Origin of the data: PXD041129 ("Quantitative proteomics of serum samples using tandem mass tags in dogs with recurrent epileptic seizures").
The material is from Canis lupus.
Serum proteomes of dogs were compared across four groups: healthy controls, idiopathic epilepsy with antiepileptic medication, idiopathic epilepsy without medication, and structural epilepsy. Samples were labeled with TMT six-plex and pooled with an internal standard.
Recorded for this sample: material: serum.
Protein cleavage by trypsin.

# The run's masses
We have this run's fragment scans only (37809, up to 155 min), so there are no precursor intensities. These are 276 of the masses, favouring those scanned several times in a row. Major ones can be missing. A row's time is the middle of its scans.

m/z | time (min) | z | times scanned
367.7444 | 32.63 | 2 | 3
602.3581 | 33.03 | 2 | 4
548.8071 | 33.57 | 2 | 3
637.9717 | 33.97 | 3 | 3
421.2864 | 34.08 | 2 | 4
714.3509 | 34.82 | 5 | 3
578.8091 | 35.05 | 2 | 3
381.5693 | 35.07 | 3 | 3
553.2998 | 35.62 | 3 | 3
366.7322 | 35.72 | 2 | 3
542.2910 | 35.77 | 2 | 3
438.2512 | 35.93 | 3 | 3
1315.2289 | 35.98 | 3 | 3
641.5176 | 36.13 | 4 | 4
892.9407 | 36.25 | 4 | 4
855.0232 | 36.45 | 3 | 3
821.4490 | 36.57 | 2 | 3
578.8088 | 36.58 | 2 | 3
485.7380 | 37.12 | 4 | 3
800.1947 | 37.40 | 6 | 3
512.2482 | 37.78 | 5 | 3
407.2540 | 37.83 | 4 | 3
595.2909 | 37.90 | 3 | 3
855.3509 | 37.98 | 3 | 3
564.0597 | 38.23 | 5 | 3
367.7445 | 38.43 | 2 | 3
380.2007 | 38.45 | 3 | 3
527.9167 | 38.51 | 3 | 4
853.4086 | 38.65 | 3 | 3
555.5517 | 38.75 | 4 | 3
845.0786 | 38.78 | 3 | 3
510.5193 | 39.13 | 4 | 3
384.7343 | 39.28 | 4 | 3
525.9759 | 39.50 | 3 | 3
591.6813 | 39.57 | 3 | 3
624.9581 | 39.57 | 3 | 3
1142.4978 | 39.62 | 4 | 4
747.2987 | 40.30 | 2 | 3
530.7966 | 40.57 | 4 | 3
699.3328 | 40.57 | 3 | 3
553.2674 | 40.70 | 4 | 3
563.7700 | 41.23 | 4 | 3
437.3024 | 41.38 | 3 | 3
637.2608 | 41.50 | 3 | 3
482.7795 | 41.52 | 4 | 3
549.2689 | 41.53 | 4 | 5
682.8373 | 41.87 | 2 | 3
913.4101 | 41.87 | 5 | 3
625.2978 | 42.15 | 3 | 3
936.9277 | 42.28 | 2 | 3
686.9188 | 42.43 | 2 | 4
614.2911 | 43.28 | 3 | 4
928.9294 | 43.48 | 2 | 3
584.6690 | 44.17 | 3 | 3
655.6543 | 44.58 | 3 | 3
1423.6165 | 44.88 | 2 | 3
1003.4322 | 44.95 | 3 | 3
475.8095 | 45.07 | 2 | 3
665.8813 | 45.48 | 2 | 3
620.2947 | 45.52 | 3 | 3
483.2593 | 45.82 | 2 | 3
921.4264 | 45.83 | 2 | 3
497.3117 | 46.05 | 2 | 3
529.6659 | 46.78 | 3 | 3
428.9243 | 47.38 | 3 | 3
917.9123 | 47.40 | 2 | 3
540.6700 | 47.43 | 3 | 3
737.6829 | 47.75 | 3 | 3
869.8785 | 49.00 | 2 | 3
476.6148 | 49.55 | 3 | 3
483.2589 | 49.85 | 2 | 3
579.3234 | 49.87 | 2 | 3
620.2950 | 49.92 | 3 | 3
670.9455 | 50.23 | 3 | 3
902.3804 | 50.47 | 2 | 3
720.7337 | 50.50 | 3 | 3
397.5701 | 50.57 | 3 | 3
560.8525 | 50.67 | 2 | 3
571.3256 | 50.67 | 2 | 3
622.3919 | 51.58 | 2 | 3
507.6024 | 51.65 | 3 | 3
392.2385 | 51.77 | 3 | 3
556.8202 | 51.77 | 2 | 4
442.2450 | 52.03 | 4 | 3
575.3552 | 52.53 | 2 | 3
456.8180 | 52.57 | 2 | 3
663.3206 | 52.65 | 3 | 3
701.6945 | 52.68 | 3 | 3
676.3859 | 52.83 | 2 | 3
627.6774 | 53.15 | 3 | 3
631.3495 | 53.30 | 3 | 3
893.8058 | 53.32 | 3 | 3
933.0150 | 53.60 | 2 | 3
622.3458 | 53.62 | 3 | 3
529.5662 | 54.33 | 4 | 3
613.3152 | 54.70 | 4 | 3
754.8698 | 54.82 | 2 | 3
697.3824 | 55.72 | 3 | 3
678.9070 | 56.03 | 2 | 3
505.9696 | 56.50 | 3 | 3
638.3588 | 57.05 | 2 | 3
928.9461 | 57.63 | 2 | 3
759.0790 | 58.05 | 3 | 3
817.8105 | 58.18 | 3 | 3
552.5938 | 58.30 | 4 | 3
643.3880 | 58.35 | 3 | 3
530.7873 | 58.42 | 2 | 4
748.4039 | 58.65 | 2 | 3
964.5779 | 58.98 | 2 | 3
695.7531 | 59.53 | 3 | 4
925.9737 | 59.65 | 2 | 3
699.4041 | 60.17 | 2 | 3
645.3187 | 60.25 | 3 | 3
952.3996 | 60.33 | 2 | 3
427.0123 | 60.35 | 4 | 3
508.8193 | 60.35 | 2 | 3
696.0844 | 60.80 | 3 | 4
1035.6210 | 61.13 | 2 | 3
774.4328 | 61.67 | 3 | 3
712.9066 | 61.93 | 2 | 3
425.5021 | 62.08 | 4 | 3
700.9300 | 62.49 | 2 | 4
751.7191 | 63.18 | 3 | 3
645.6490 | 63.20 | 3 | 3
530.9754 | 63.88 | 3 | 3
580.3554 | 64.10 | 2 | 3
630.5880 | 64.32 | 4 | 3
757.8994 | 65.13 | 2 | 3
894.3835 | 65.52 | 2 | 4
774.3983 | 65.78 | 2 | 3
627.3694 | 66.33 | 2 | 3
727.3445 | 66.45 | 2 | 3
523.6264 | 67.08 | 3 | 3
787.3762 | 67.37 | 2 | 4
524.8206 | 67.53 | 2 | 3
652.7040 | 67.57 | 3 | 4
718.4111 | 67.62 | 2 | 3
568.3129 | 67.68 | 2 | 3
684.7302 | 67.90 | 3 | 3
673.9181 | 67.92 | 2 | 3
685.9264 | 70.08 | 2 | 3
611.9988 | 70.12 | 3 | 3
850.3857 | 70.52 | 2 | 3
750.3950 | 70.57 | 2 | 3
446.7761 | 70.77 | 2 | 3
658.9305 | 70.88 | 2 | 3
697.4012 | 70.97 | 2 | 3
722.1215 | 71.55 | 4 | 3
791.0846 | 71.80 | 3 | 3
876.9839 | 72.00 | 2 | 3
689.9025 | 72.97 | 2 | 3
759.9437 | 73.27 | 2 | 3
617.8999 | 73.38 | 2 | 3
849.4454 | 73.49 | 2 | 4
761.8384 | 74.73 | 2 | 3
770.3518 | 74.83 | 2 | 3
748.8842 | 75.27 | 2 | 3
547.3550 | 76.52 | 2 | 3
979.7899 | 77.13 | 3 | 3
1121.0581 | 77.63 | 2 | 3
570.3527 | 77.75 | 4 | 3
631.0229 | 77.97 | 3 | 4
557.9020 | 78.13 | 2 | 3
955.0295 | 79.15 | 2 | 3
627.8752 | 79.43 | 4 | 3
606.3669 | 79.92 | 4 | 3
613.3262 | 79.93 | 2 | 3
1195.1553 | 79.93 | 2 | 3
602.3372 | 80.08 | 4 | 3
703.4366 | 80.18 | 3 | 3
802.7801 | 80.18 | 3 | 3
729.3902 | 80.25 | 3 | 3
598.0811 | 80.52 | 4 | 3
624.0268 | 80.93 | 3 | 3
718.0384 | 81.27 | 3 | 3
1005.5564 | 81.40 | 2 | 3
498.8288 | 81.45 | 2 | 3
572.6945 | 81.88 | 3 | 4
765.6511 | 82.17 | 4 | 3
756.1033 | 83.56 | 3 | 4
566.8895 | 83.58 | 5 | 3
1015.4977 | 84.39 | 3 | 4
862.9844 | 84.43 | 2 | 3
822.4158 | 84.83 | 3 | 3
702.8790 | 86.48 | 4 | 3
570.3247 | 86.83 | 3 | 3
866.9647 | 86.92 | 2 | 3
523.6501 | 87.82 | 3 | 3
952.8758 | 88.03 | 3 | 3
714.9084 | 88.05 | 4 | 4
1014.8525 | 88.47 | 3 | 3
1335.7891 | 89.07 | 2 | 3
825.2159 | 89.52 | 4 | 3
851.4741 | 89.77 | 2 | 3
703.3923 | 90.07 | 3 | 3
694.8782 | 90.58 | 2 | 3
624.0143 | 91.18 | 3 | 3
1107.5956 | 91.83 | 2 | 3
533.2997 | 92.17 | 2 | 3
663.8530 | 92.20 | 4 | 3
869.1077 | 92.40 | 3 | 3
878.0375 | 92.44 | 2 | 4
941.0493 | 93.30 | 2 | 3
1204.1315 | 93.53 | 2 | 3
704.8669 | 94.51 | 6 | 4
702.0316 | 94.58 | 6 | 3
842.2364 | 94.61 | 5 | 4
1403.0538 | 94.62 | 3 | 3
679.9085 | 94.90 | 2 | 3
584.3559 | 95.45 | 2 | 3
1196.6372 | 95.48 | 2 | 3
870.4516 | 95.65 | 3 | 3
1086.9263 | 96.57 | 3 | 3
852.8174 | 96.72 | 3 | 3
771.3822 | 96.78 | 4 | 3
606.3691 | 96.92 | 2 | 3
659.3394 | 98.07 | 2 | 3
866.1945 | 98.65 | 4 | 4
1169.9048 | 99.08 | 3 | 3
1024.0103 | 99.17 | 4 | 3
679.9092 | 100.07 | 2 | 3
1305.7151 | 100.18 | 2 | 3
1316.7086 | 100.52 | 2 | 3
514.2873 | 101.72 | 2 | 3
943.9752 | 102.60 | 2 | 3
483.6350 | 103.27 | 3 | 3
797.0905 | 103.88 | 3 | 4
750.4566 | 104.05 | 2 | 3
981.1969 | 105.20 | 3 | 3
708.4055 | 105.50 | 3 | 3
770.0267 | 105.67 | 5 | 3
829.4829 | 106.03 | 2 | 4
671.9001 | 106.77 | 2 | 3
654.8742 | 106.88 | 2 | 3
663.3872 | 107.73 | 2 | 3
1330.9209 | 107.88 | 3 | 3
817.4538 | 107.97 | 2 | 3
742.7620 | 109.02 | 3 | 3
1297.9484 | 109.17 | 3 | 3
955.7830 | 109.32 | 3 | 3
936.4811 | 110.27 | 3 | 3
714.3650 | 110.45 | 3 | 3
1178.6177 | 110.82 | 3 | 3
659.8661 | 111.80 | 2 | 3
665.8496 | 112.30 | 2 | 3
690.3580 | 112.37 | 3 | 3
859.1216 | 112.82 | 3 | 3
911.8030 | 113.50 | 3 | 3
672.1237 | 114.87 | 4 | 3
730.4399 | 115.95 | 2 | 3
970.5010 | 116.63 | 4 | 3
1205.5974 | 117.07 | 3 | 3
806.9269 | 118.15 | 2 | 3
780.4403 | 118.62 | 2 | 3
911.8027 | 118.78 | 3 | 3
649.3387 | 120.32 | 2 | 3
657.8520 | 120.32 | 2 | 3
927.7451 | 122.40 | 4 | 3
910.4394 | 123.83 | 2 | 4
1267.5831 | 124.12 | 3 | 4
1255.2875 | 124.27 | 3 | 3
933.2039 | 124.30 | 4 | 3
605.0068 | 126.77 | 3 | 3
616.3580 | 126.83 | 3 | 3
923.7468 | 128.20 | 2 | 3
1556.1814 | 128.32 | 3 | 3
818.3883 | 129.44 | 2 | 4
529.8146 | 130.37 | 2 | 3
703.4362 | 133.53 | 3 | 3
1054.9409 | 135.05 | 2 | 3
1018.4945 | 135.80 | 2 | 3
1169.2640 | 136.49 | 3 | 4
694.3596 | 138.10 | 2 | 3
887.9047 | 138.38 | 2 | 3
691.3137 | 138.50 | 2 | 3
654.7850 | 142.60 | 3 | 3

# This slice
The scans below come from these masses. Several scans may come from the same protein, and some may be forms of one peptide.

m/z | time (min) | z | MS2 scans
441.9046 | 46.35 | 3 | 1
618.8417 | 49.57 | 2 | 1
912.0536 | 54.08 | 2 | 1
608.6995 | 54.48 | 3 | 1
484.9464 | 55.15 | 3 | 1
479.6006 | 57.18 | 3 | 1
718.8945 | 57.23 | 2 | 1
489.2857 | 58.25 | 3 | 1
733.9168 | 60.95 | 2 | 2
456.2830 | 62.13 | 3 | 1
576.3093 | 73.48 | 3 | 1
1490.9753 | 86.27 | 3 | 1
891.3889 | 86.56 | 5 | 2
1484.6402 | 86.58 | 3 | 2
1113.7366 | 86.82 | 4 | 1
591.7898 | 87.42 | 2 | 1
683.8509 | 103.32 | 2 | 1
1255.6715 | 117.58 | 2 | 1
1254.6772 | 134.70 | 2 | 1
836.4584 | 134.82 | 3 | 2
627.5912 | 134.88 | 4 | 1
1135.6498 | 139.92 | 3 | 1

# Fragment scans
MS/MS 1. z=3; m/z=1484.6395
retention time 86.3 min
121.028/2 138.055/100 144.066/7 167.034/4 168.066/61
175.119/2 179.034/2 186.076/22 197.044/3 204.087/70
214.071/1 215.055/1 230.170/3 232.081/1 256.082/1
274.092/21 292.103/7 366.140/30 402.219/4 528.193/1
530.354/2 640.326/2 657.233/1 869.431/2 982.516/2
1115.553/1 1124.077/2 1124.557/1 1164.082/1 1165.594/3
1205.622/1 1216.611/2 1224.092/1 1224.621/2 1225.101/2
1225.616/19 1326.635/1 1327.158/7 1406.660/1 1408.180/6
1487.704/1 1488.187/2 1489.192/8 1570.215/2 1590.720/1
Matched peaks: 175.12 (y1) | 402.22 (b2) | 640.33 (b4) | 869.43 (b6) | 982.52 (b7) | 138.06 (oxonium HexNAc fragment) | 144.07 (oxonium HexNAc fragment) | 168.07 (oxonium HexNAc-2H2O) | 186.08 (oxonium HexNAc-H2O) | 204.09 (oxonium HexNAc) | 274.09 (oxonium NeuAc-H2O) | 292.10 (oxonium NeuAc) | 366.14 (oxonium HexHexNAc) | 528.19 (oxonium Hex2HexNAc) | 657.23 (oxonium HexHexNAcNeuAc) | 1124.08 (Y0++) | 1225.62 (Y1++) | 1327.16 (Y2++) | 1408.18 (Y3++) | 1489.19 (Y4++) | 230.17 (cleaved tag)
Possible peptides:
1. (tmt)-GDTHTQIMQGLGFN(HexNAc4Hex5NeuAc2)LTER (prob. 90%)
From: Serpin family A member 1 (SERPINA1, A0A8P0SPL0)

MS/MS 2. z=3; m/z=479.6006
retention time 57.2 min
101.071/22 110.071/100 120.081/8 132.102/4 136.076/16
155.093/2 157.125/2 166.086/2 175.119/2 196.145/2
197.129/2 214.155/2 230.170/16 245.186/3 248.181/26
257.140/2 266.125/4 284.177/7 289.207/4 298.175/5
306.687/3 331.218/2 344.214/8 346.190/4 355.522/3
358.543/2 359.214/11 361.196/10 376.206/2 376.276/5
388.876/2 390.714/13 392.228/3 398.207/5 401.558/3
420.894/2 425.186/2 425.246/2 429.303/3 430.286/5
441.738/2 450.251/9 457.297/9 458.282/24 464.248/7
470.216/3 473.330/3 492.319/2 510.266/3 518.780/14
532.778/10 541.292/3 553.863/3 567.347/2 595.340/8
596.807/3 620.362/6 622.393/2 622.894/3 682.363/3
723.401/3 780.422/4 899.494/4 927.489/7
Matched peaks: 132.10 (y1) | 245.19 (y2) | 359.21 (b1) | 458.28 (b2) | 595.34 (b3) | 298.18 (b3++) | 723.40 (b4) | 780.42 (b5) | 390.71 (b5++) | 927.49 (b6) | 464.25 (b6++) | 532.78 (b7++) | 596.81 (b8++) | 331.22 (a1) | 430.29 (a2) | 567.35 (a3) | 899.49 (a6) | 266.13 (int. HQ) | 470.22 (int. HQGF) | 101.07 (Q immonium) | 110.07 (H immonium) | 120.08 (F immonium) | 230.17 (cleaved tag)
Possible peptides:
1. (tmt)-EVHQGFHQLL (prob. 99%)
From: Serpin family A member 1 (SERPINA1, A0A8P0SPL0)

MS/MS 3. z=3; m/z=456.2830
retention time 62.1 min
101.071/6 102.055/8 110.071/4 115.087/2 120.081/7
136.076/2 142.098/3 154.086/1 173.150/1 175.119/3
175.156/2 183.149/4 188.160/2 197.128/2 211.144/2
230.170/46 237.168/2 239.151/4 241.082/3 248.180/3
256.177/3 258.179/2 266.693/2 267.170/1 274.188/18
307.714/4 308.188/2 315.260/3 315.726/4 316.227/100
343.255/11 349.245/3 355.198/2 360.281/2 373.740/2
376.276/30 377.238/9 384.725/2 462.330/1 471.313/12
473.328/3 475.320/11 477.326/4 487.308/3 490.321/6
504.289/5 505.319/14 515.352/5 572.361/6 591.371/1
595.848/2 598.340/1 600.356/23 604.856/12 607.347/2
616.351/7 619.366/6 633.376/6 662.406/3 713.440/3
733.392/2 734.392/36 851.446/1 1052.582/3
Matched peaks: 376.28 (y1) | 266.69 (y2++) | 316.23 (y3++) | 373.74 (y4++) | 377.24 (b1) | 490.32 (b2) | 619.37 (b3) | 734.39 (b4) | 515.35 (y2-NH3) | 258.18 (y2-NH3++) | 307.71 (y3-NH3++) | 349.25 (a1) | 462.33 (a2) | 591.37 (a3) | 256.18 (int. VR) | 102.06 (E immonium) | 120.08 (F immonium) | 230.17 (cleaved tag)
Possible peptides:
1. (tmt)-FLEDVRK(tmt) selected as M+2 (prob. 99%)
From: Serpin family A member 1 (SERPINA1, A0A8P0SPL0)

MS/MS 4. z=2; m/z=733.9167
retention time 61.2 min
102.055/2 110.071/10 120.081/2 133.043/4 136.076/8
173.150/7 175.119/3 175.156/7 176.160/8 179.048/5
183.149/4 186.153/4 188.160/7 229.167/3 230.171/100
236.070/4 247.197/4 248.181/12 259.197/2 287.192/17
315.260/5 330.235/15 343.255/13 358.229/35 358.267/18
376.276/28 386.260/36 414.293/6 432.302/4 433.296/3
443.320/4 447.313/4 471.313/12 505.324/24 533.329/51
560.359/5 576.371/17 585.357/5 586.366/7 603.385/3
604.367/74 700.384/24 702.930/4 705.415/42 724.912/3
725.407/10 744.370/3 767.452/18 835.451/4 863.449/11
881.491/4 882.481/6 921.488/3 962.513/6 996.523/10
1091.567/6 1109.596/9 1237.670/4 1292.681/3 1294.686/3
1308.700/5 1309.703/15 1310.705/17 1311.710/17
Matched peaks: 376.28 (y1) | 505.32 (y2) | 767.45 (y4) | 882.48 (y5) | 996.52 (y6) | 1109.60 (y7) | 358.23 (b1) | 471.31 (b2) | 585.36 (b3) | 700.38 (b4) | 863.45 (b5) | 962.51 (b6) | 1091.57 (b7) | 358.27 (y1-H2O) | 330.24 (a1) | 443.32 (a2) | 835.45 (a5) | 724.91 (precursor-H2O++) | 725.41 (precursor-NH3++) | 102.06 (E immonium) | 136.08 (Y immonium) | 230.17 (cleaved tag)
Possible peptides:
1. (tmt)-QINN(deam)YVEK(tmt) (prob. 99%)
From: Serpin family A member 1 (SERPINA1, A0A8P0SPL0)

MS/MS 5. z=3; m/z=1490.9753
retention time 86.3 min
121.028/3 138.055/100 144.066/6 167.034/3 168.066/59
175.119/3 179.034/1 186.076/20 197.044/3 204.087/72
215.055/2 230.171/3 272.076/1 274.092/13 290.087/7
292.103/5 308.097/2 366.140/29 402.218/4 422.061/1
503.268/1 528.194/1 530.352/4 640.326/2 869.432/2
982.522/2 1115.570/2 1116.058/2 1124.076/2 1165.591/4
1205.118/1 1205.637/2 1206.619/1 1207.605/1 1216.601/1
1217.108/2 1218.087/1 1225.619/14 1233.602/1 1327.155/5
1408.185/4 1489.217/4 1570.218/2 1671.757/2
Matched peaks: 175.12 (y1) | 402.22 (b2) | 503.27 (b3) | 640.33 (b4) | 869.43 (b6) | 982.52 (b7) | 138.06 (oxonium HexNAc fragment) | 144.07 (oxonium HexNAc fragment) | 168.07 (oxonium HexNAc-2H2O) | 186.08 (oxonium HexNAc-H2O) | 204.09 (oxonium HexNAc) | 366.14 (oxonium HexHexNAc) | 528.19 (oxonium Hex2HexNAc) | 1124.08 (Y0++) | 1225.62 (Y1++) | 1327.16 (Y2++) | 1408.19 (Y3++) | 1489.22 (Y4++) | 1570.22 (Y5++) | 230.17 (cleaved tag)
Possible peptides:
1. (tmt)-GDTHTQIMQGLGFNLTER plus an N-glycan near 2223 Da; its composition is open, taking the precursor as the M+1 isotope peak (prob. 90%)
From: Serpin family A member 1 (SERPINA1, A0A8P0SPL0)

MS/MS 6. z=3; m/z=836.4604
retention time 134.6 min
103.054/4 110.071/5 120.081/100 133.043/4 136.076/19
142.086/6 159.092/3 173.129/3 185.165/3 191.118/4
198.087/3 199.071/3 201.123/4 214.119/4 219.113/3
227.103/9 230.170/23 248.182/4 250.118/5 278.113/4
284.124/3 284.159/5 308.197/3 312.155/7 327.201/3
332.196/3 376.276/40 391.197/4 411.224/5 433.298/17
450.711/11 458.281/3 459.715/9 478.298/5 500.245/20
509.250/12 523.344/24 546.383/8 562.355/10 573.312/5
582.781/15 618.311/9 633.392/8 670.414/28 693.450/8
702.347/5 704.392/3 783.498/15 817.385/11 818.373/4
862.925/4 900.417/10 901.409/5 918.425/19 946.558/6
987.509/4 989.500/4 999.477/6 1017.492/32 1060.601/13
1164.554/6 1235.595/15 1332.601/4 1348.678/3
Matched peaks: 376.28 (y1) | 523.34 (y2) | 670.41 (y3) | 783.50 (y4) | 946.56 (y5) | 1060.60 (y6) | 458.28 (b2) | 573.31 (b3) | 702.35 (b4) | 817.39 (b5) | 918.43 (b6) | 1017.49 (b7) | 1164.55 (b8) | 1235.60 (b9) | 1348.68 (b10) | 327.20 (y3-NH3++) | 900.42 (b6-H2O) | 999.48 (b7-H2O) | 989.50 (a7) | 173.13 (int. TV-CO) | 191.12 (int. FA-CO) | 201.12 (int. TV) | 214.12 (int. VN) | 219.11 (int. FA) | 250.12 (int. NY-CO) | 278.11 (int. NY) | 332.20 (int. FAL) | 391.20 (int. NYI) | 120.08 (F immonium) | 136.08 (Y immonium) | 230.17 (cleaved tag)
Possible peptides:
1. (tmt)-DLDEDTVFALVNYIFFK(tmt) (prob. 90%)
From: Serpin family A member 1 (SERPINA1, A0A8P0SPL0)

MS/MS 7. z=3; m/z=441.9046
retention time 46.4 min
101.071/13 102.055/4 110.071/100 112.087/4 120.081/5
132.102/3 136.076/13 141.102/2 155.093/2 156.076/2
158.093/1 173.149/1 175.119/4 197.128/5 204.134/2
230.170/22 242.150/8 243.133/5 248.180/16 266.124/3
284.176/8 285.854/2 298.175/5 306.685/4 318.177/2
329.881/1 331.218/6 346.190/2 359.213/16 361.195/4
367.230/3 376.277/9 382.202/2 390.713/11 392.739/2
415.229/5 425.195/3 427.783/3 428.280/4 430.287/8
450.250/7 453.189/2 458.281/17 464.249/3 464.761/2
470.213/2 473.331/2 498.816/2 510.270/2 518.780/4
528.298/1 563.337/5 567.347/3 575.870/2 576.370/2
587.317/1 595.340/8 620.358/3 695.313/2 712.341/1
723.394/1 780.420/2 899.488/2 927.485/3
Against scan 2, the neutral mass is about 113.09 Da lighter. The peaks in common include scan 2's b3, b3++, b4, b5, b5++, b6, b6++ and y1.
Matched peaks: 132.10 (y1) | 359.21 (b1) | 458.28 (b2) | 595.34 (b3) | 298.18 (b3++) | 723.39 (b4) | 780.42 (b5) | 390.71 (b5++) | 927.49 (b6) | 464.25 (b6++) | 242.15 (y2-H2O) | 243.13 (y2-NH3) | 712.34 (y6-NH3) | 382.20 (b5-NH3++) | 331.22 (a1) | 430.29 (a2) | 567.35 (a3) | 899.49 (a6) | 266.12 (int. HQ) | 470.21 (int. HQGF) | 101.07 (Q immonium) | 102.06 (E immonium) | 110.07 (H immonium) | 120.08 (F immonium) | 230.17 (cleaved tag)
Possible peptides:
1. (tmt)-EVHQGFHQL (prob. 99%)
From: Serpin family A member 1 (SERPINA1, A0A8P0SPL0)

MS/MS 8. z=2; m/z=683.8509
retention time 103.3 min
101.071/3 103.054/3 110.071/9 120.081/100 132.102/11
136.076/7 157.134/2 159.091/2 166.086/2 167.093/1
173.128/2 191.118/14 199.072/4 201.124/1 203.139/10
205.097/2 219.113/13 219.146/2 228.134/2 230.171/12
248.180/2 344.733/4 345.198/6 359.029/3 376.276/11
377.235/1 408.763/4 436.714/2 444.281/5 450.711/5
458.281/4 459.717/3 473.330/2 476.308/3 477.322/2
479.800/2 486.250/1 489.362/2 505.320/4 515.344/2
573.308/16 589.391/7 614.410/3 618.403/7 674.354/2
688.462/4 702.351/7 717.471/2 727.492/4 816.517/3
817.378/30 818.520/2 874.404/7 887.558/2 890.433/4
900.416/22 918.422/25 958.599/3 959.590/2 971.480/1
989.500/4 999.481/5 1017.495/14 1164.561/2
Relative to scan 6, this peptide measures about 1140.67 Da lighter. Recurring here: scan 6's b2, b3, b4, b5, b6, b7 and b8.
Matched peaks: 132.10 (y1) | 203.14 (y2) | 345.20 (b1) | 458.28 (b2) | 573.31 (b3) | 702.35 (b4) | 817.38 (b5) | 918.42 (b6) | 1017.50 (b7) | 1164.56 (b8) | 900.42 (b6-H2O) | 999.48 (b7-H2O) | 674.35 (a4) | 890.43 (a6) | 989.50 (a7) | 173.13 (int. TV-CO) | 191.12 (int. FA-CO) | 201.12 (int. TV) | 219.11 (int. FA) | 120.08 (F immonium) | 230.17 (cleaved tag)
Possible peptides:
1. (tmt)-DLDEDTVFAL (prob. 99%)
From: Serpin family A member 1 (SERPINA1, A0A8P0SPL0)

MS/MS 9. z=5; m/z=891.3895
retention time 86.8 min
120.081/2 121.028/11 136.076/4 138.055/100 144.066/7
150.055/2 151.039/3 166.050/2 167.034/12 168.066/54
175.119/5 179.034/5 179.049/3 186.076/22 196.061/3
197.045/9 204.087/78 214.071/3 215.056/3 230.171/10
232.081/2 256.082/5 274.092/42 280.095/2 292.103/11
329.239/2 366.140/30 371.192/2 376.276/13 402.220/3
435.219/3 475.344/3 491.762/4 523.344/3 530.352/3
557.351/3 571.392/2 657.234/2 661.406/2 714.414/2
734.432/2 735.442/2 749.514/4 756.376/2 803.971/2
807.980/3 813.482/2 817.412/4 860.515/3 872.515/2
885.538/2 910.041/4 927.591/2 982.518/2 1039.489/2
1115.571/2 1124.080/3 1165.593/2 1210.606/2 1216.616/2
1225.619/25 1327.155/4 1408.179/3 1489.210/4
Matched peaks: 175.12 (y1) | 402.22 (b2) | 371.19 (b5++) | 435.22 (b6++) | 982.52 (b7) | 491.76 (b7++) | 138.06 (oxonium HexNAc fragment) | 144.07 (oxonium HexNAc fragment) | 168.07 (oxonium HexNAc-2H2O) | 186.08 (oxonium HexNAc-H2O) | 204.09 (oxonium HexNAc) | 274.09 (oxonium NeuAc-H2O) | 292.10 (oxonium NeuAc) | 366.14 (oxonium HexHexNAc) | 657.23 (oxonium HexHexNAcNeuAc) | 817.41 (Y1+++) | 1124.08 (Y0++) | 1225.62 (Y1++) | 1327.16 (Y2++) | 1408.18 (Y3++) | 1489.21 (Y4++) | 120.08 (F immonium) | 230.17 (cleaved tag)
Possible peptides:
1. (tmt)-GDTHTQIMQGLGFNLTER plus an N-glycan near 2206 Da; its composition is open (prob. 90%)
From: Serpin family A member 1 (SERPINA1, A0A8P0SPL0)

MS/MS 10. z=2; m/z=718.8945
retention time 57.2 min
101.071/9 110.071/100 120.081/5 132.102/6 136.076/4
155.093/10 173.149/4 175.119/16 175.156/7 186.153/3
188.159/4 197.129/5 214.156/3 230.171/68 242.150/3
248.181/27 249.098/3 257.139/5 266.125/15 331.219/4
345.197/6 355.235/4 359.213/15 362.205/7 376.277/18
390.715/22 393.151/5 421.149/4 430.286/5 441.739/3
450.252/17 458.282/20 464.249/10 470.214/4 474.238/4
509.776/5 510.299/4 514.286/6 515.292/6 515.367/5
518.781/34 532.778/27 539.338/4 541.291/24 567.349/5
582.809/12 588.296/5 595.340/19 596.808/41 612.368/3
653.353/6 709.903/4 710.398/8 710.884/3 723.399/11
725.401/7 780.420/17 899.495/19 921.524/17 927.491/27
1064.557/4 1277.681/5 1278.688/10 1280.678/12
Same neutral mass as scan 2, at another charge and at about the same time. Shared peaks include that scan's b4, b5, b5++, b6, b6++, b7++, b8++ and y1.
Matched peaks: 132.10 (y1) | 510.30 (y4) | 359.21 (b1) | 458.28 (b2) | 595.34 (b3) | 723.40 (b4) | 780.42 (b5) | 390.72 (b5++) | 927.49 (b6) | 464.25 (b6++) | 1064.56 (b7) | 532.78 (b7++) | 596.81 (b8++) | 653.35 (b9++) | 355.24 (y3-H2O) | 588.30 (b8-NH3++) | 331.22 (a1) | 430.29 (a2) | 567.35 (a3) | 899.50 (a6) | 214.16 (int. QL-CO) | 242.15 (int. QL) | 266.13 (int. HQ) | 470.21 (int. HQGF) | 101.07 (Q immonium) | 110.07 (H immonium) | 120.08 (F immonium) | 230.17 (cleaved tag)
Possible peptides:
1. (tmt)-EVHQGFHQLL (prob. 99%)
From: Serpin family A member 1 (SERPINA1, A0A8P0SPL0)

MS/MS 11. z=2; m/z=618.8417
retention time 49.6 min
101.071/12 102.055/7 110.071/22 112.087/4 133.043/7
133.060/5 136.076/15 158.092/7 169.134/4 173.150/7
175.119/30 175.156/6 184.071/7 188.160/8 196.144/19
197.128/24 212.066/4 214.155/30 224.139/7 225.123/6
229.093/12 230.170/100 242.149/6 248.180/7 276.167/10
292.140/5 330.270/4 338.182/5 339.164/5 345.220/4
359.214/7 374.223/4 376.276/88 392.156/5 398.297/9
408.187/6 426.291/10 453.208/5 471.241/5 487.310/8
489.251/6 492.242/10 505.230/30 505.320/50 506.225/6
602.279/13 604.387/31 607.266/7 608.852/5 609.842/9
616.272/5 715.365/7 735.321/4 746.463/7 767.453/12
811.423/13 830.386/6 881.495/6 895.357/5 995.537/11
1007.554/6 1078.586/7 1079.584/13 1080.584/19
Compared with scan 4, the neutral mass is about 230.15 Da lighter. The peaks in common include that scan's y1, y2 and y4.
Matched peaks: 376.28 (y1) | 505.32 (y2) | 604.39 (y3) | 767.45 (y4) | 881.50 (y5) | 995.54 (y6) | 242.15 (b2) | 487.31 (y2-H2O) | 224.14 (b2-H2O) | 225.12 (b2-NH3) | 338.18 (b3-H2O) | 339.16 (b3-NH3) | 453.21 (b4-NH3) | 616.27 (b5-NH3) | 101.07 (a1) | 214.16 (a2) | 609.84 (precursor-H2O++) | 392.16 (int. NNY) | 506.23 (int. NYVE) | 102.06 (E immonium) | 136.08 (Y immonium) | 230.17 (cleaved tag)
Possible peptides:
1. QINNYVEK(tmt) (prob. 99%)
From: Serpin family A member 1 (SERPINA1, A0A8P0SPL0)

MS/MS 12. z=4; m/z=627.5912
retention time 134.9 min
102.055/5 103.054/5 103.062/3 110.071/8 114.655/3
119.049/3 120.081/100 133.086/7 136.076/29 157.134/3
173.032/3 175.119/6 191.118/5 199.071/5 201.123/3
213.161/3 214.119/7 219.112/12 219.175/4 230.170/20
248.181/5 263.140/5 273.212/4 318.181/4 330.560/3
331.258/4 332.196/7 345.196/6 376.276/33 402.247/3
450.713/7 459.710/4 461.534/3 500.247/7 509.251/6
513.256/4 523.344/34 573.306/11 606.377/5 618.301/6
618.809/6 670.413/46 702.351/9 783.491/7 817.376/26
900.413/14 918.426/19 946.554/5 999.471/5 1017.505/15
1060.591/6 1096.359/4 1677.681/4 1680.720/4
The same neutral mass as scan 6, at another charge and at about the same time. The peaks in common include scan 6's b6, b7, y1, y2, y3, y4, y5 and y6.
Matched peaks: 376.28 (y1) | 523.34 (y2) | 670.41 (y3) | 783.49 (y4) | 946.55 (y5) | 1060.59 (y6) | 345.20 (b1) | 573.31 (b3) | 702.35 (b4) | 817.38 (b5) | 918.43 (b6) | 1017.51 (b7) | 900.41 (b6-H2O) | 999.47 (b7-H2O) | 191.12 (int. FA-CO) | 201.12 (int. TV) | 213.16 (int. LV) | 214.12 (int. VN) | 219.11 (int. FA) | 318.18 (int. VFA) | 332.20 (int. FAL) | 102.06 (E immonium) | 120.08 (F immonium) | 136.08 (Y immonium) | 230.17 (cleaved tag)
Possible peptides:
1. (tmt)-DLDEDTVFALVNYIFFK(tmt) (prob. 99%)
From: Serpin family A member 1 (SERPINA1, A0A8P0SPL0)

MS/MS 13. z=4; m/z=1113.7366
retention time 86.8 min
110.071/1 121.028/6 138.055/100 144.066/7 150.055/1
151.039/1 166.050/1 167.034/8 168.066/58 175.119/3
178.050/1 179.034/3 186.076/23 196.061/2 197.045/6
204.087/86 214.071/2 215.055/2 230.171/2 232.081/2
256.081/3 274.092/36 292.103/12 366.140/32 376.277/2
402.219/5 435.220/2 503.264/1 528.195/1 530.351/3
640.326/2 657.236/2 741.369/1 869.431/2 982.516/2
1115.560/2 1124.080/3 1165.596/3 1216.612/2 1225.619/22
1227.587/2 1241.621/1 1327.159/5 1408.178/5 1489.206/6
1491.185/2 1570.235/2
Matched peaks: 175.12 (y1) | 402.22 (b2) | 503.26 (b3) | 640.33 (b4) | 741.37 (b5) | 869.43 (b6) | 435.22 (b6++) | 982.52 (b7) | 1241.62 (b9) | 138.06 (oxonium HexNAc fragment) | 144.07 (oxonium HexNAc fragment) | 168.07 (oxonium HexNAc-2H2O) | 186.08 (oxonium HexNAc-H2O) | 204.09 (oxonium HexNAc) | 274.09 (oxonium NeuAc-H2O) | 292.10 (oxonium NeuAc) | 366.14 (oxonium HexHexNAc) | 528.20 (oxonium Hex2HexNAc) | 657.24 (oxonium HexHexNAcNeuAc) | 1124.08 (Y0++) | 1225.62 (Y1++) | 1327.16 (Y2++) | 1408.18 (Y3++) | 1489.21 (Y4++) | 1570.24 (Y5++) | 110.07 (H immonium) | 230.17 (cleaved tag)
Possible peptides:
1. (tmt)-GDTHTQIMQGLGFN(HexNAc4Hex5NeuAc2)LTER (prob. 90%)
From: Serpin family A member 1 (SERPINA1, A0A8P0SPL0)

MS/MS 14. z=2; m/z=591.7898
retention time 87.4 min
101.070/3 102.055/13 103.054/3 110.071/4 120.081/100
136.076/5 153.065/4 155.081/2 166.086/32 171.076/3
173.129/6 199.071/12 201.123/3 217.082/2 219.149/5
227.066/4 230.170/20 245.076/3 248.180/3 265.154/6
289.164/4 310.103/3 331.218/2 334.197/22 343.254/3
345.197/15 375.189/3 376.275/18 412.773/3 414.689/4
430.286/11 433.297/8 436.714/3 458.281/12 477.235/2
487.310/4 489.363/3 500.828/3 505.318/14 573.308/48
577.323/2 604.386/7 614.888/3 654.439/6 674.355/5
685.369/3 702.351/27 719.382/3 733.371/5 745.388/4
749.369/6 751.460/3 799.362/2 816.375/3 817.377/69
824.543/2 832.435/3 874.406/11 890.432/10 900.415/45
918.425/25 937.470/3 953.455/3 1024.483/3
Relative to scan 8, this peptide measures about 184.12 Da lighter. Shared peaks include that scan's b1, b2, b3, b4, b5 and b6.
Matched peaks: 166.09 (y1) | 265.15 (y2) | 345.20 (b1) | 458.28 (b2) | 573.31 (b3) | 702.35 (b4) | 817.38 (b5) | 918.43 (b6) | 799.36 (b5-H2O) | 900.42 (b6-H2O) | 430.29 (a2) | 674.36 (a4) | 890.43 (a6) | 173.13 (int. TV-CO) | 199.07 (int. DT-H2O) | 201.12 (int. TV) | 217.08 (int. DT) | 227.07 (int. DE-H2O) | 245.08 (int. DE) | 102.06 (E immonium) | 120.08 (F immonium) | 230.17 (cleaved tag)
Possible peptides:
1. (tmt)-DLDEDTVF (prob. 99%)
From: Serpin family A member 1 (SERPINA1, A0A8P0SPL0)

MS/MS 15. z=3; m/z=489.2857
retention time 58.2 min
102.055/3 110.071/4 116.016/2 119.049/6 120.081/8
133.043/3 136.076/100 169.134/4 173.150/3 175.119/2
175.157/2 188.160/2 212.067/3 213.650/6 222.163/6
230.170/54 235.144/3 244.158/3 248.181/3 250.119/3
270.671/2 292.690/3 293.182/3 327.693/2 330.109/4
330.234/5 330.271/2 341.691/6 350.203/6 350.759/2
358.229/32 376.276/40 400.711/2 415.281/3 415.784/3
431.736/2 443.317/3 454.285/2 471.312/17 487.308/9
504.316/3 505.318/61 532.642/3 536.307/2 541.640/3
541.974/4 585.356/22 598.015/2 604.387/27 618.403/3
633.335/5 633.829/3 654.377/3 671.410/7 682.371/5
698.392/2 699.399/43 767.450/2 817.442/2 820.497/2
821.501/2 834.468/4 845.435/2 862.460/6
Against scan 11, this peptide measures about 229.17 Da heavier. The peaks in common include that scan's y1, y2, y3 and y4. Moved by the same mass: scan 11's b2 to 471.31.
Matched peaks: 376.28 (y1) | 505.32 (y2) | 604.39 (y3) | 767.45 (y4) | 358.23 (b1) | 471.31 (b2) | 585.36 (b3) | 699.40 (b4) | 862.46 (b5) | 487.31 (y2-H2O) | 244.16 (y2-H2O++) | 454.29 (b2-NH3) | 682.37 (b4-NH3) | 845.44 (b5-NH3) | 330.23 (a1) | 443.32 (a2) | 834.47 (a5) | 102.06 (E immonium) | 136.08 (Y immonium) | 230.17 (cleaved tag)
Possible peptides:
1. (tmt)-QINNYVEK(tmt) (prob. 99%)
From: Serpin family A member 1 (SERPINA1, A0A8P0SPL0)

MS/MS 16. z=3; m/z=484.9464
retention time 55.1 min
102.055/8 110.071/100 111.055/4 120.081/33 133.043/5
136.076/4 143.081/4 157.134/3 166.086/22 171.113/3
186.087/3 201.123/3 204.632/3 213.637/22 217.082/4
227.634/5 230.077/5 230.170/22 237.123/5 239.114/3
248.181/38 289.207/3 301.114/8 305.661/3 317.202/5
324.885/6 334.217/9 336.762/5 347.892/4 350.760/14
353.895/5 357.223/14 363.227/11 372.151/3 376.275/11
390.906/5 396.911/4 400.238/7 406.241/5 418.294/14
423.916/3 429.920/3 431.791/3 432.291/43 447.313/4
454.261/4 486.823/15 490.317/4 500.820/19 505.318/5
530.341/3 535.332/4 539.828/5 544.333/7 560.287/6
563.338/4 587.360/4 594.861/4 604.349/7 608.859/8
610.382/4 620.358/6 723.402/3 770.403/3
Matched peaks: 166.09 (y1) | 237.12 (y2) | 350.76 (b2++) | 432.29 (b3++) | 500.82 (b4++) | 544.33 (b5++) | 608.86 (b6++) | 535.33 (b5-H2O++) | 217.08 (int. SE) | 102.06 (E immonium) | 110.07 (H immonium) | 120.08 (F immonium) | 136.08 (Y immonium) | 230.17 (cleaved tag)
Possible peptides:
1. (tmt)-K(tmt)LYHSEAF (prob. 98%)
From: Serpin family A member 1 (SERPINA1, A0A8P0SPL0)

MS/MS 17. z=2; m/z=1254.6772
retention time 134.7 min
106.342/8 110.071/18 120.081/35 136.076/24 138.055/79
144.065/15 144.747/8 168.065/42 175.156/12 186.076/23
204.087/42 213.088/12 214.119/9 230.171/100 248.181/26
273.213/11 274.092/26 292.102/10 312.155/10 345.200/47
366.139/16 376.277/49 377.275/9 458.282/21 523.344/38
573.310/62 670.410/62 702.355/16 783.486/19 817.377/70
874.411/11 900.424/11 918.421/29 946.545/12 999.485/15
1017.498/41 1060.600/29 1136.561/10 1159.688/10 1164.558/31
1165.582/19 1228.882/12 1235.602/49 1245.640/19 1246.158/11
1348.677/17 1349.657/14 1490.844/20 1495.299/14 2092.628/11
Matched peaks: 376.28 (y1) | 523.34 (y2) | 670.41 (y3) | 783.49 (y4) | 946.55 (y5) | 1060.60 (y6) | 1159.69 (y7) | 1490.84 (y10) | 345.20 (b1) | 458.28 (b2) | 573.31 (b3) | 702.36 (b4) | 817.38 (b5) | 918.42 (b6) | 1017.50 (b7) | 1164.56 (b8) | 1235.60 (b9) | 1348.68 (b10) | 900.42 (b6-H2O) | 999.49 (b7-H2O) | 1136.56 (a8) | 1245.64 (precursor-NH3++) | 214.12 (int. VN) | 120.08 (F immonium) | 136.08 (Y immonium) | 230.17 (cleaved tag)
Possible peptides:
1. (tmt)-DLDEDTVFALVNYIFFK(tmt) selected as M+1 (prob. 99%)
From: Serpin family A member 1 (SERPINA1, A0A8P0SPL0)

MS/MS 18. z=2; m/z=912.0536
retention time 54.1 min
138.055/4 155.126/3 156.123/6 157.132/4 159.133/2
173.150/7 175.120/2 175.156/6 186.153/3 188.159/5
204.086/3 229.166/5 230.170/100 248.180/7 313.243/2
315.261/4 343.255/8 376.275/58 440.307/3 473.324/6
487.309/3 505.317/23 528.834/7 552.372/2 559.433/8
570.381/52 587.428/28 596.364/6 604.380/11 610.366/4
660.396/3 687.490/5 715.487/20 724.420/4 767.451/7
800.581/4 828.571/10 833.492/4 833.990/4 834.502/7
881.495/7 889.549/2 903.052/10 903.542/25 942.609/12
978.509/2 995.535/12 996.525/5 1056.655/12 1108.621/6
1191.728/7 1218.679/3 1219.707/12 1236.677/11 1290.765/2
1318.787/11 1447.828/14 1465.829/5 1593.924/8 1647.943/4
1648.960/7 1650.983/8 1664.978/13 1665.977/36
Compared with scan 15, this peptide measures about 357.26 Da heavier. The peaks in common include scan 15's y1, y2, y3 and y4. Moved by the same mass: that scan's b1 to 715.49 (b2 here), b2 to 828.57 (b3 here), b3 to 942.61 (b4 here), b4 to 1056.66 (b5 here), b5 to 1219.71 (b6 here).
Matched peaks: 376.28 (y1) | 505.32 (y2) | 604.38 (y3) | 767.45 (y4) | 881.50 (y5) | 995.54 (y6) | 1108.62 (y7) | 1236.68 (y8) | 587.43 (b1) | 715.49 (b2) | 828.57 (b3) | 942.61 (b4) | 1056.66 (b5) | 528.83 (b5++) | 1219.71 (b6) | 610.37 (b6++) | 1318.79 (b7) | 1447.83 (b8) | 724.42 (b8++) | 487.31 (y2-H2O) | 978.51 (y6-NH3) | 559.43 (a1) | 687.49 (a2) | 800.58 (a3) | 1191.73 (a6) | 903.05 (precursor-H2O++) | 903.54 (precursor-NH3++) | 230.17 (cleaved tag)
Possible peptides:
1. (tmt)-K(tmt)QINNYVEK(tmt) (prob. 99%)
From: Serpin family A member 1 (SERPINA1, A0A8P0SPL0)

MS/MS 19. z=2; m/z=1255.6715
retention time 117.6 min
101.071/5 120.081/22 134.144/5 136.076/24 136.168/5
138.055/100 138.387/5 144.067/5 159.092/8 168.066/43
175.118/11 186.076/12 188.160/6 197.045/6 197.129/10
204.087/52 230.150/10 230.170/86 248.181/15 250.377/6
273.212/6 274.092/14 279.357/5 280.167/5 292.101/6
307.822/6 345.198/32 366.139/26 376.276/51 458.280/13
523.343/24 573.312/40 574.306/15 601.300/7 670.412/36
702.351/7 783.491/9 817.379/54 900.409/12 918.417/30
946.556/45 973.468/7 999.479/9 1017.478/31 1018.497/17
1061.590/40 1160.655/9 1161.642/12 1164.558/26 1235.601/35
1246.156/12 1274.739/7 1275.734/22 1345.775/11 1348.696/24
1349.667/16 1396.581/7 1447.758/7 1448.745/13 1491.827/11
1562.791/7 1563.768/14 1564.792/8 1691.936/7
Matched peaks: 376.28 (y1) | 523.34 (y2) | 670.41 (y3) | 783.49 (y4) | 946.56 (y5) | 1061.59 (y6) | 1160.66 (y7) | 1491.83 (y10) | 1691.94 (y12) | 345.20 (b1) | 458.28 (b2) | 573.31 (b3) | 702.35 (b4) | 817.38 (b5) | 918.42 (b6) | 1017.48 (b7) | 1164.56 (b8) | 1235.60 (b9) | 1348.70 (b10) | 1447.76 (b11) | 1562.79 (b12) | 900.41 (b6-H2O) | 999.48 (b7-H2O) | 1246.16 (precursor-NH3++) | 120.08 (F immonium) | 136.08 (Y immonium) | 230.17 (cleaved tag)
Possible peptides:
1. (tmt)-DLDEDTVFALVN(deam)YIFFK(tmt) selected as M+2 (prob. 90%)
From: Serpin family A member 1 (SERPINA1, A0A8P0SPL0)

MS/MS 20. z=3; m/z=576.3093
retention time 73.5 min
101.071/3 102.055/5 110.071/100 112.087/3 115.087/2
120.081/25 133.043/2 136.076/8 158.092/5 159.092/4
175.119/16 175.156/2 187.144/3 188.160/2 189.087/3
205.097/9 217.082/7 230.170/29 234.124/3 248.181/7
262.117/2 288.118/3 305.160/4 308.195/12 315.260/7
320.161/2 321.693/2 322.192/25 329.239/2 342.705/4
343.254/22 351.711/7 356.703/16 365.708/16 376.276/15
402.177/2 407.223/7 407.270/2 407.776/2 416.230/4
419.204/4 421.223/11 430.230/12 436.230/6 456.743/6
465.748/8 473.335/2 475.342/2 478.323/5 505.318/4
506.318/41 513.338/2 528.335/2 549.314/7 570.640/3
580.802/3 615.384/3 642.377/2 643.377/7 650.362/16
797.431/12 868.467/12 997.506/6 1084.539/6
Matched peaks: 175.12 (y1) | 436.23 (y3) | 549.31 (y4) | 650.36 (y5) | 797.43 (y6) | 868.47 (y7) | 997.51 (y8) | 1084.54 (y9) | 343.25 (b1) | 506.32 (b2) | 643.38 (b3) | 365.71 (b4++) | 430.23 (b5++) | 465.75 (b6++) | 158.09 (y1-NH3) | 305.16 (y2-NH3) | 419.20 (y3-NH3) | 356.70 (b4-H2O++) | 421.22 (b5-H2O++) | 456.74 (b6-H2O++) | 580.80 (b8-H2O++) | 315.26 (a1) | 478.32 (a2) | 615.38 (a3) | 189.09 (int. SE-CO) | 217.08 (int. SE) | 234.12 (int. NF-CO) | 262.12 (int. NF) | 288.12 (int. SEA) | 320.16 (int. AFT) | 102.06 (E immonium) | 110.07 (H immonium) | 112.09 (R-NH3 immonium) | 120.08 (F immonium) | 136.08 (Y immonium) | 230.17 (cleaved tag)
Possible peptides:
1. (tmt)-LYHSEAFTINFR (prob. 99%)
From: Serpin family A member 1 (SERPINA1, A0A8P0SPL0)

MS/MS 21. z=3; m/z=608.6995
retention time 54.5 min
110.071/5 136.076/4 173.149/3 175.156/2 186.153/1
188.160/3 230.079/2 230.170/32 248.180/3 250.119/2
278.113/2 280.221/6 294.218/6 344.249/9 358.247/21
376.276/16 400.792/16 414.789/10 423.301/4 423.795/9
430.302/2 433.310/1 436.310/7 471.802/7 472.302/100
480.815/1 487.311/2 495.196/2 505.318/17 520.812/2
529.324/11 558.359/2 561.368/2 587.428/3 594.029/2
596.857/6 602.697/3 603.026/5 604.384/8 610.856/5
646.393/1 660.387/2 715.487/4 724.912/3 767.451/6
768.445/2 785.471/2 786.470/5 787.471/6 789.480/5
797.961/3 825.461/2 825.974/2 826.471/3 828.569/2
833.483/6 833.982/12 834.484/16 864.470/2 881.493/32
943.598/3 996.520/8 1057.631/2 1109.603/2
Against scan 18, this peptide measures about 0.98 Da heavier. The peaks in common include scan 18's b1, b2, b3, y1, y2, y3, y4 and y5. Shifted by that mass, divided by the ion's charge: scan 18's b4 to 943.60, b5 to 1057.63, b5++ to 529.32, b6++ to 610.86, b8++ to 724.91.
Matched peaks: 376.28 (y1) | 505.32 (y2) | 604.38 (y3) | 767.45 (y4) | 881.49 (y5) | 996.52 (y6) | 1109.60 (y7) | 587.43 (b1) | 294.22 (b1++) | 715.49 (b2) | 358.25 (b2++) | 828.57 (b3) | 414.79 (b3++) | 943.60 (b4) | 472.30 (b4++) | 1057.63 (b5) | 529.32 (b5++) | 610.86 (b6++) | 660.39 (b7++) | 724.91 (b8++) | 487.31 (y2-H2O) | 864.47 (y5-NH3) | 520.81 (b5-NH3++) | 602.70 (precursor-H2O+++) | 603.03 (precursor-NH3+++) | 230.08 (int. N(deam)N) | 250.12 (int. NY-CO) | 278.11 (int. NY) | 136.08 (Y immonium) | 230.17 (cleaved tag)
Possible peptides:
1. (tmt)-K(tmt)QIN(deam)NYVEK(tmt) (prob. 99%)
From: Serpin family A member 1 (SERPINA1, A0A8P0SPL0)

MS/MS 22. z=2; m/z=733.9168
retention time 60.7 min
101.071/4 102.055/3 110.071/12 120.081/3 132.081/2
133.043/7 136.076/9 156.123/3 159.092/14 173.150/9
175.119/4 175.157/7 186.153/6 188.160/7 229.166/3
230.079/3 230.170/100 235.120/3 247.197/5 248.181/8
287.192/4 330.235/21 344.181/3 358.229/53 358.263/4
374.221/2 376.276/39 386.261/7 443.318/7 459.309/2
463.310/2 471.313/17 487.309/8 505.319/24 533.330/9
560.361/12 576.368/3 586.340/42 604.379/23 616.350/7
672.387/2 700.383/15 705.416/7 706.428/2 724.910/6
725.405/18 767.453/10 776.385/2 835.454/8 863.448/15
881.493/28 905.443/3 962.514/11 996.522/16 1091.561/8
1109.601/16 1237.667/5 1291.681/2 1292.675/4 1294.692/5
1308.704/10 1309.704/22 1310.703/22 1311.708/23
Same precursor as scan 4. A modification may sit on another residue here, which would move the fragments between the two sites. Recurring here: scan 4's b5, b6, b7, y1, y2, y4, y6 and y7.
Matched peaks: 376.28 (y1) | 505.32 (y2) | 767.45 (y4) | 881.49 (y5) | 996.52 (y6) | 1109.60 (y7) | 358.23 (b1) | 471.31 (b2) | 586.34 (b3) | 700.38 (b4) | 863.45 (b5) | 962.51 (b6) | 1091.56 (b7) | 358.26 (y1-H2O) | 487.31 (y2-H2O) | 330.24 (a1) | 443.32 (a2) | 672.39 (a4) | 835.45 (a5) | 724.91 (precursor-H2O++) | 725.41 (precursor-NH3++) | 230.08 (int. N(deam)N) | 101.07 (Q immonium) | 102.06 (E immonium) | 136.08 (Y immonium) | 230.17 (cleaved tag)
Possible peptides:
1. (tmt)-QIN(deam)NYVEK(tmt) (prob. 99%)
From: Serpin family A member 1 (SERPINA1, A0A8P0SPL0)

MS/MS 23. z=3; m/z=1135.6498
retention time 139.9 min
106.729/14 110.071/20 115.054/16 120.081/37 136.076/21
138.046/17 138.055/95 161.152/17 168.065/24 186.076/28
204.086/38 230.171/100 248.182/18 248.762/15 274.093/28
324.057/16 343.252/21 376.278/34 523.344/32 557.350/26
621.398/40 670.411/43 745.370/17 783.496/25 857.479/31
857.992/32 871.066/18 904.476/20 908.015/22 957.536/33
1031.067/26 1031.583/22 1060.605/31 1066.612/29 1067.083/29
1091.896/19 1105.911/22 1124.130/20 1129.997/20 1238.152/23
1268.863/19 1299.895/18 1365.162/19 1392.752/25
Matched peaks: 376.28 (y1) | 523.34 (y2) | 670.41 (y3) | 783.50 (y4) | 1060.61 (y6) | 343.25 (b1) | 557.35 (b3) | 621.40 (b7++) | 857.48 (b11++) | 908.02 (b12++) | 957.54 (b13++) | 1031.07 (b14++) | 1066.61 (b15++) | 120.08 (F immonium) | 136.08 (Y immonium) | 230.17 (cleaved tag)
Possible peptides:
1. (tmt)-IVDLVK(tmt)DLDEDTVFALVNYIFFK(tmt) selected as M+1 (prob. 99%)
From: Serpin family A member 1 (SERPINA1, A0A8P0SPL0)

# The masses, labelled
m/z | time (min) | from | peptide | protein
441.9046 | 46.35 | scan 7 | (tmt)-EVHQGFHQL | SERPINA1
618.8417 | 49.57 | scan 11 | QINNYVEK(tmt) | SERPINA1
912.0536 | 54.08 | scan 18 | (tmt)-K(tmt)QINNYVEK(tmt) | SERPINA1
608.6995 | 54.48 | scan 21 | (tmt)-K(tmt)QIN(deam)NYVEK(tmt) | SERPINA1
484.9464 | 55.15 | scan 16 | (tmt)-K(tmt)LYHSEAF | SERPINA1
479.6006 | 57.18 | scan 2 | (tmt)-EVHQGFHQLL | SERPINA1
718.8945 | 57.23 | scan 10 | (tmt)-EVHQGFHQLL | SERPINA1
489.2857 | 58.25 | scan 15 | (tmt)-QINNYVEK(tmt) | SERPINA1
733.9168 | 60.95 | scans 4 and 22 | (tmt)-QIN(deam)NYVEK(tmt) | SERPINA1
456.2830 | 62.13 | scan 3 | (tmt)-FLEDVRK(tmt) selected as M+2 | SERPINA1
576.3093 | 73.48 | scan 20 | (tmt)-LYHSEAFTINFR | SERPINA1
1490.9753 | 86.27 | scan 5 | (tmt)-GDTHTQIMQGLGFNLTER plus an N-glycan near 2223 Da; its composition is open, taking the precursor as the M+1 isotope peak | SERPINA1
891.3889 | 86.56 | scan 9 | (tmt)-GDTHTQIMQGLGFNLTER plus an N-glycan near 2206 Da; its composition is open | SERPINA1
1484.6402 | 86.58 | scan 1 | (tmt)-GDTHTQIMQGLGFN(HexNAc4Hex5NeuAc2)LTER | SERPINA1
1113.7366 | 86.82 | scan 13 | (tmt)-GDTHTQIMQGLGFN(HexNAc4Hex5NeuAc2)LTER | SERPINA1
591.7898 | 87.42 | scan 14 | (tmt)-DLDEDTVF | SERPINA1
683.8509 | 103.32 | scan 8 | (tmt)-DLDEDTVFAL | SERPINA1
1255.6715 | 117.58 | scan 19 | (tmt)-DLDEDTVFALVN(deam)YIFFK(tmt) selected as M+2 | SERPINA1
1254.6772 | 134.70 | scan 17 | (tmt)-DLDEDTVFALVNYIFFK(tmt) selected as M+1 | SERPINA1
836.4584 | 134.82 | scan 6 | (tmt)-DLDEDTVFALVNYIFFK(tmt) | SERPINA1
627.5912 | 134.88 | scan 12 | (tmt)-DLDEDTVFALVNYIFFK(tmt) | SERPINA1
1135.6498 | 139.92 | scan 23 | (tmt)-IVDLVK(tmt)DLDEDTVFALVNYIFFK(tmt) selected as M+1 | SERPINA1

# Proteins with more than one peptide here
- Scans 1, 2, 3, 4, 5, 6, 7, 8, 9, 10, 11, 12, 13, 14, 15, 16, 17, 18, 19, 20, 21, 22 and 23: 12 peptides of Serpin family A member 1 (SERPINA1, A0A8P0SPL0). These scans cover residues 95-112, 116-125, 155-173, 180-188 and 194-216 of its 419 residues.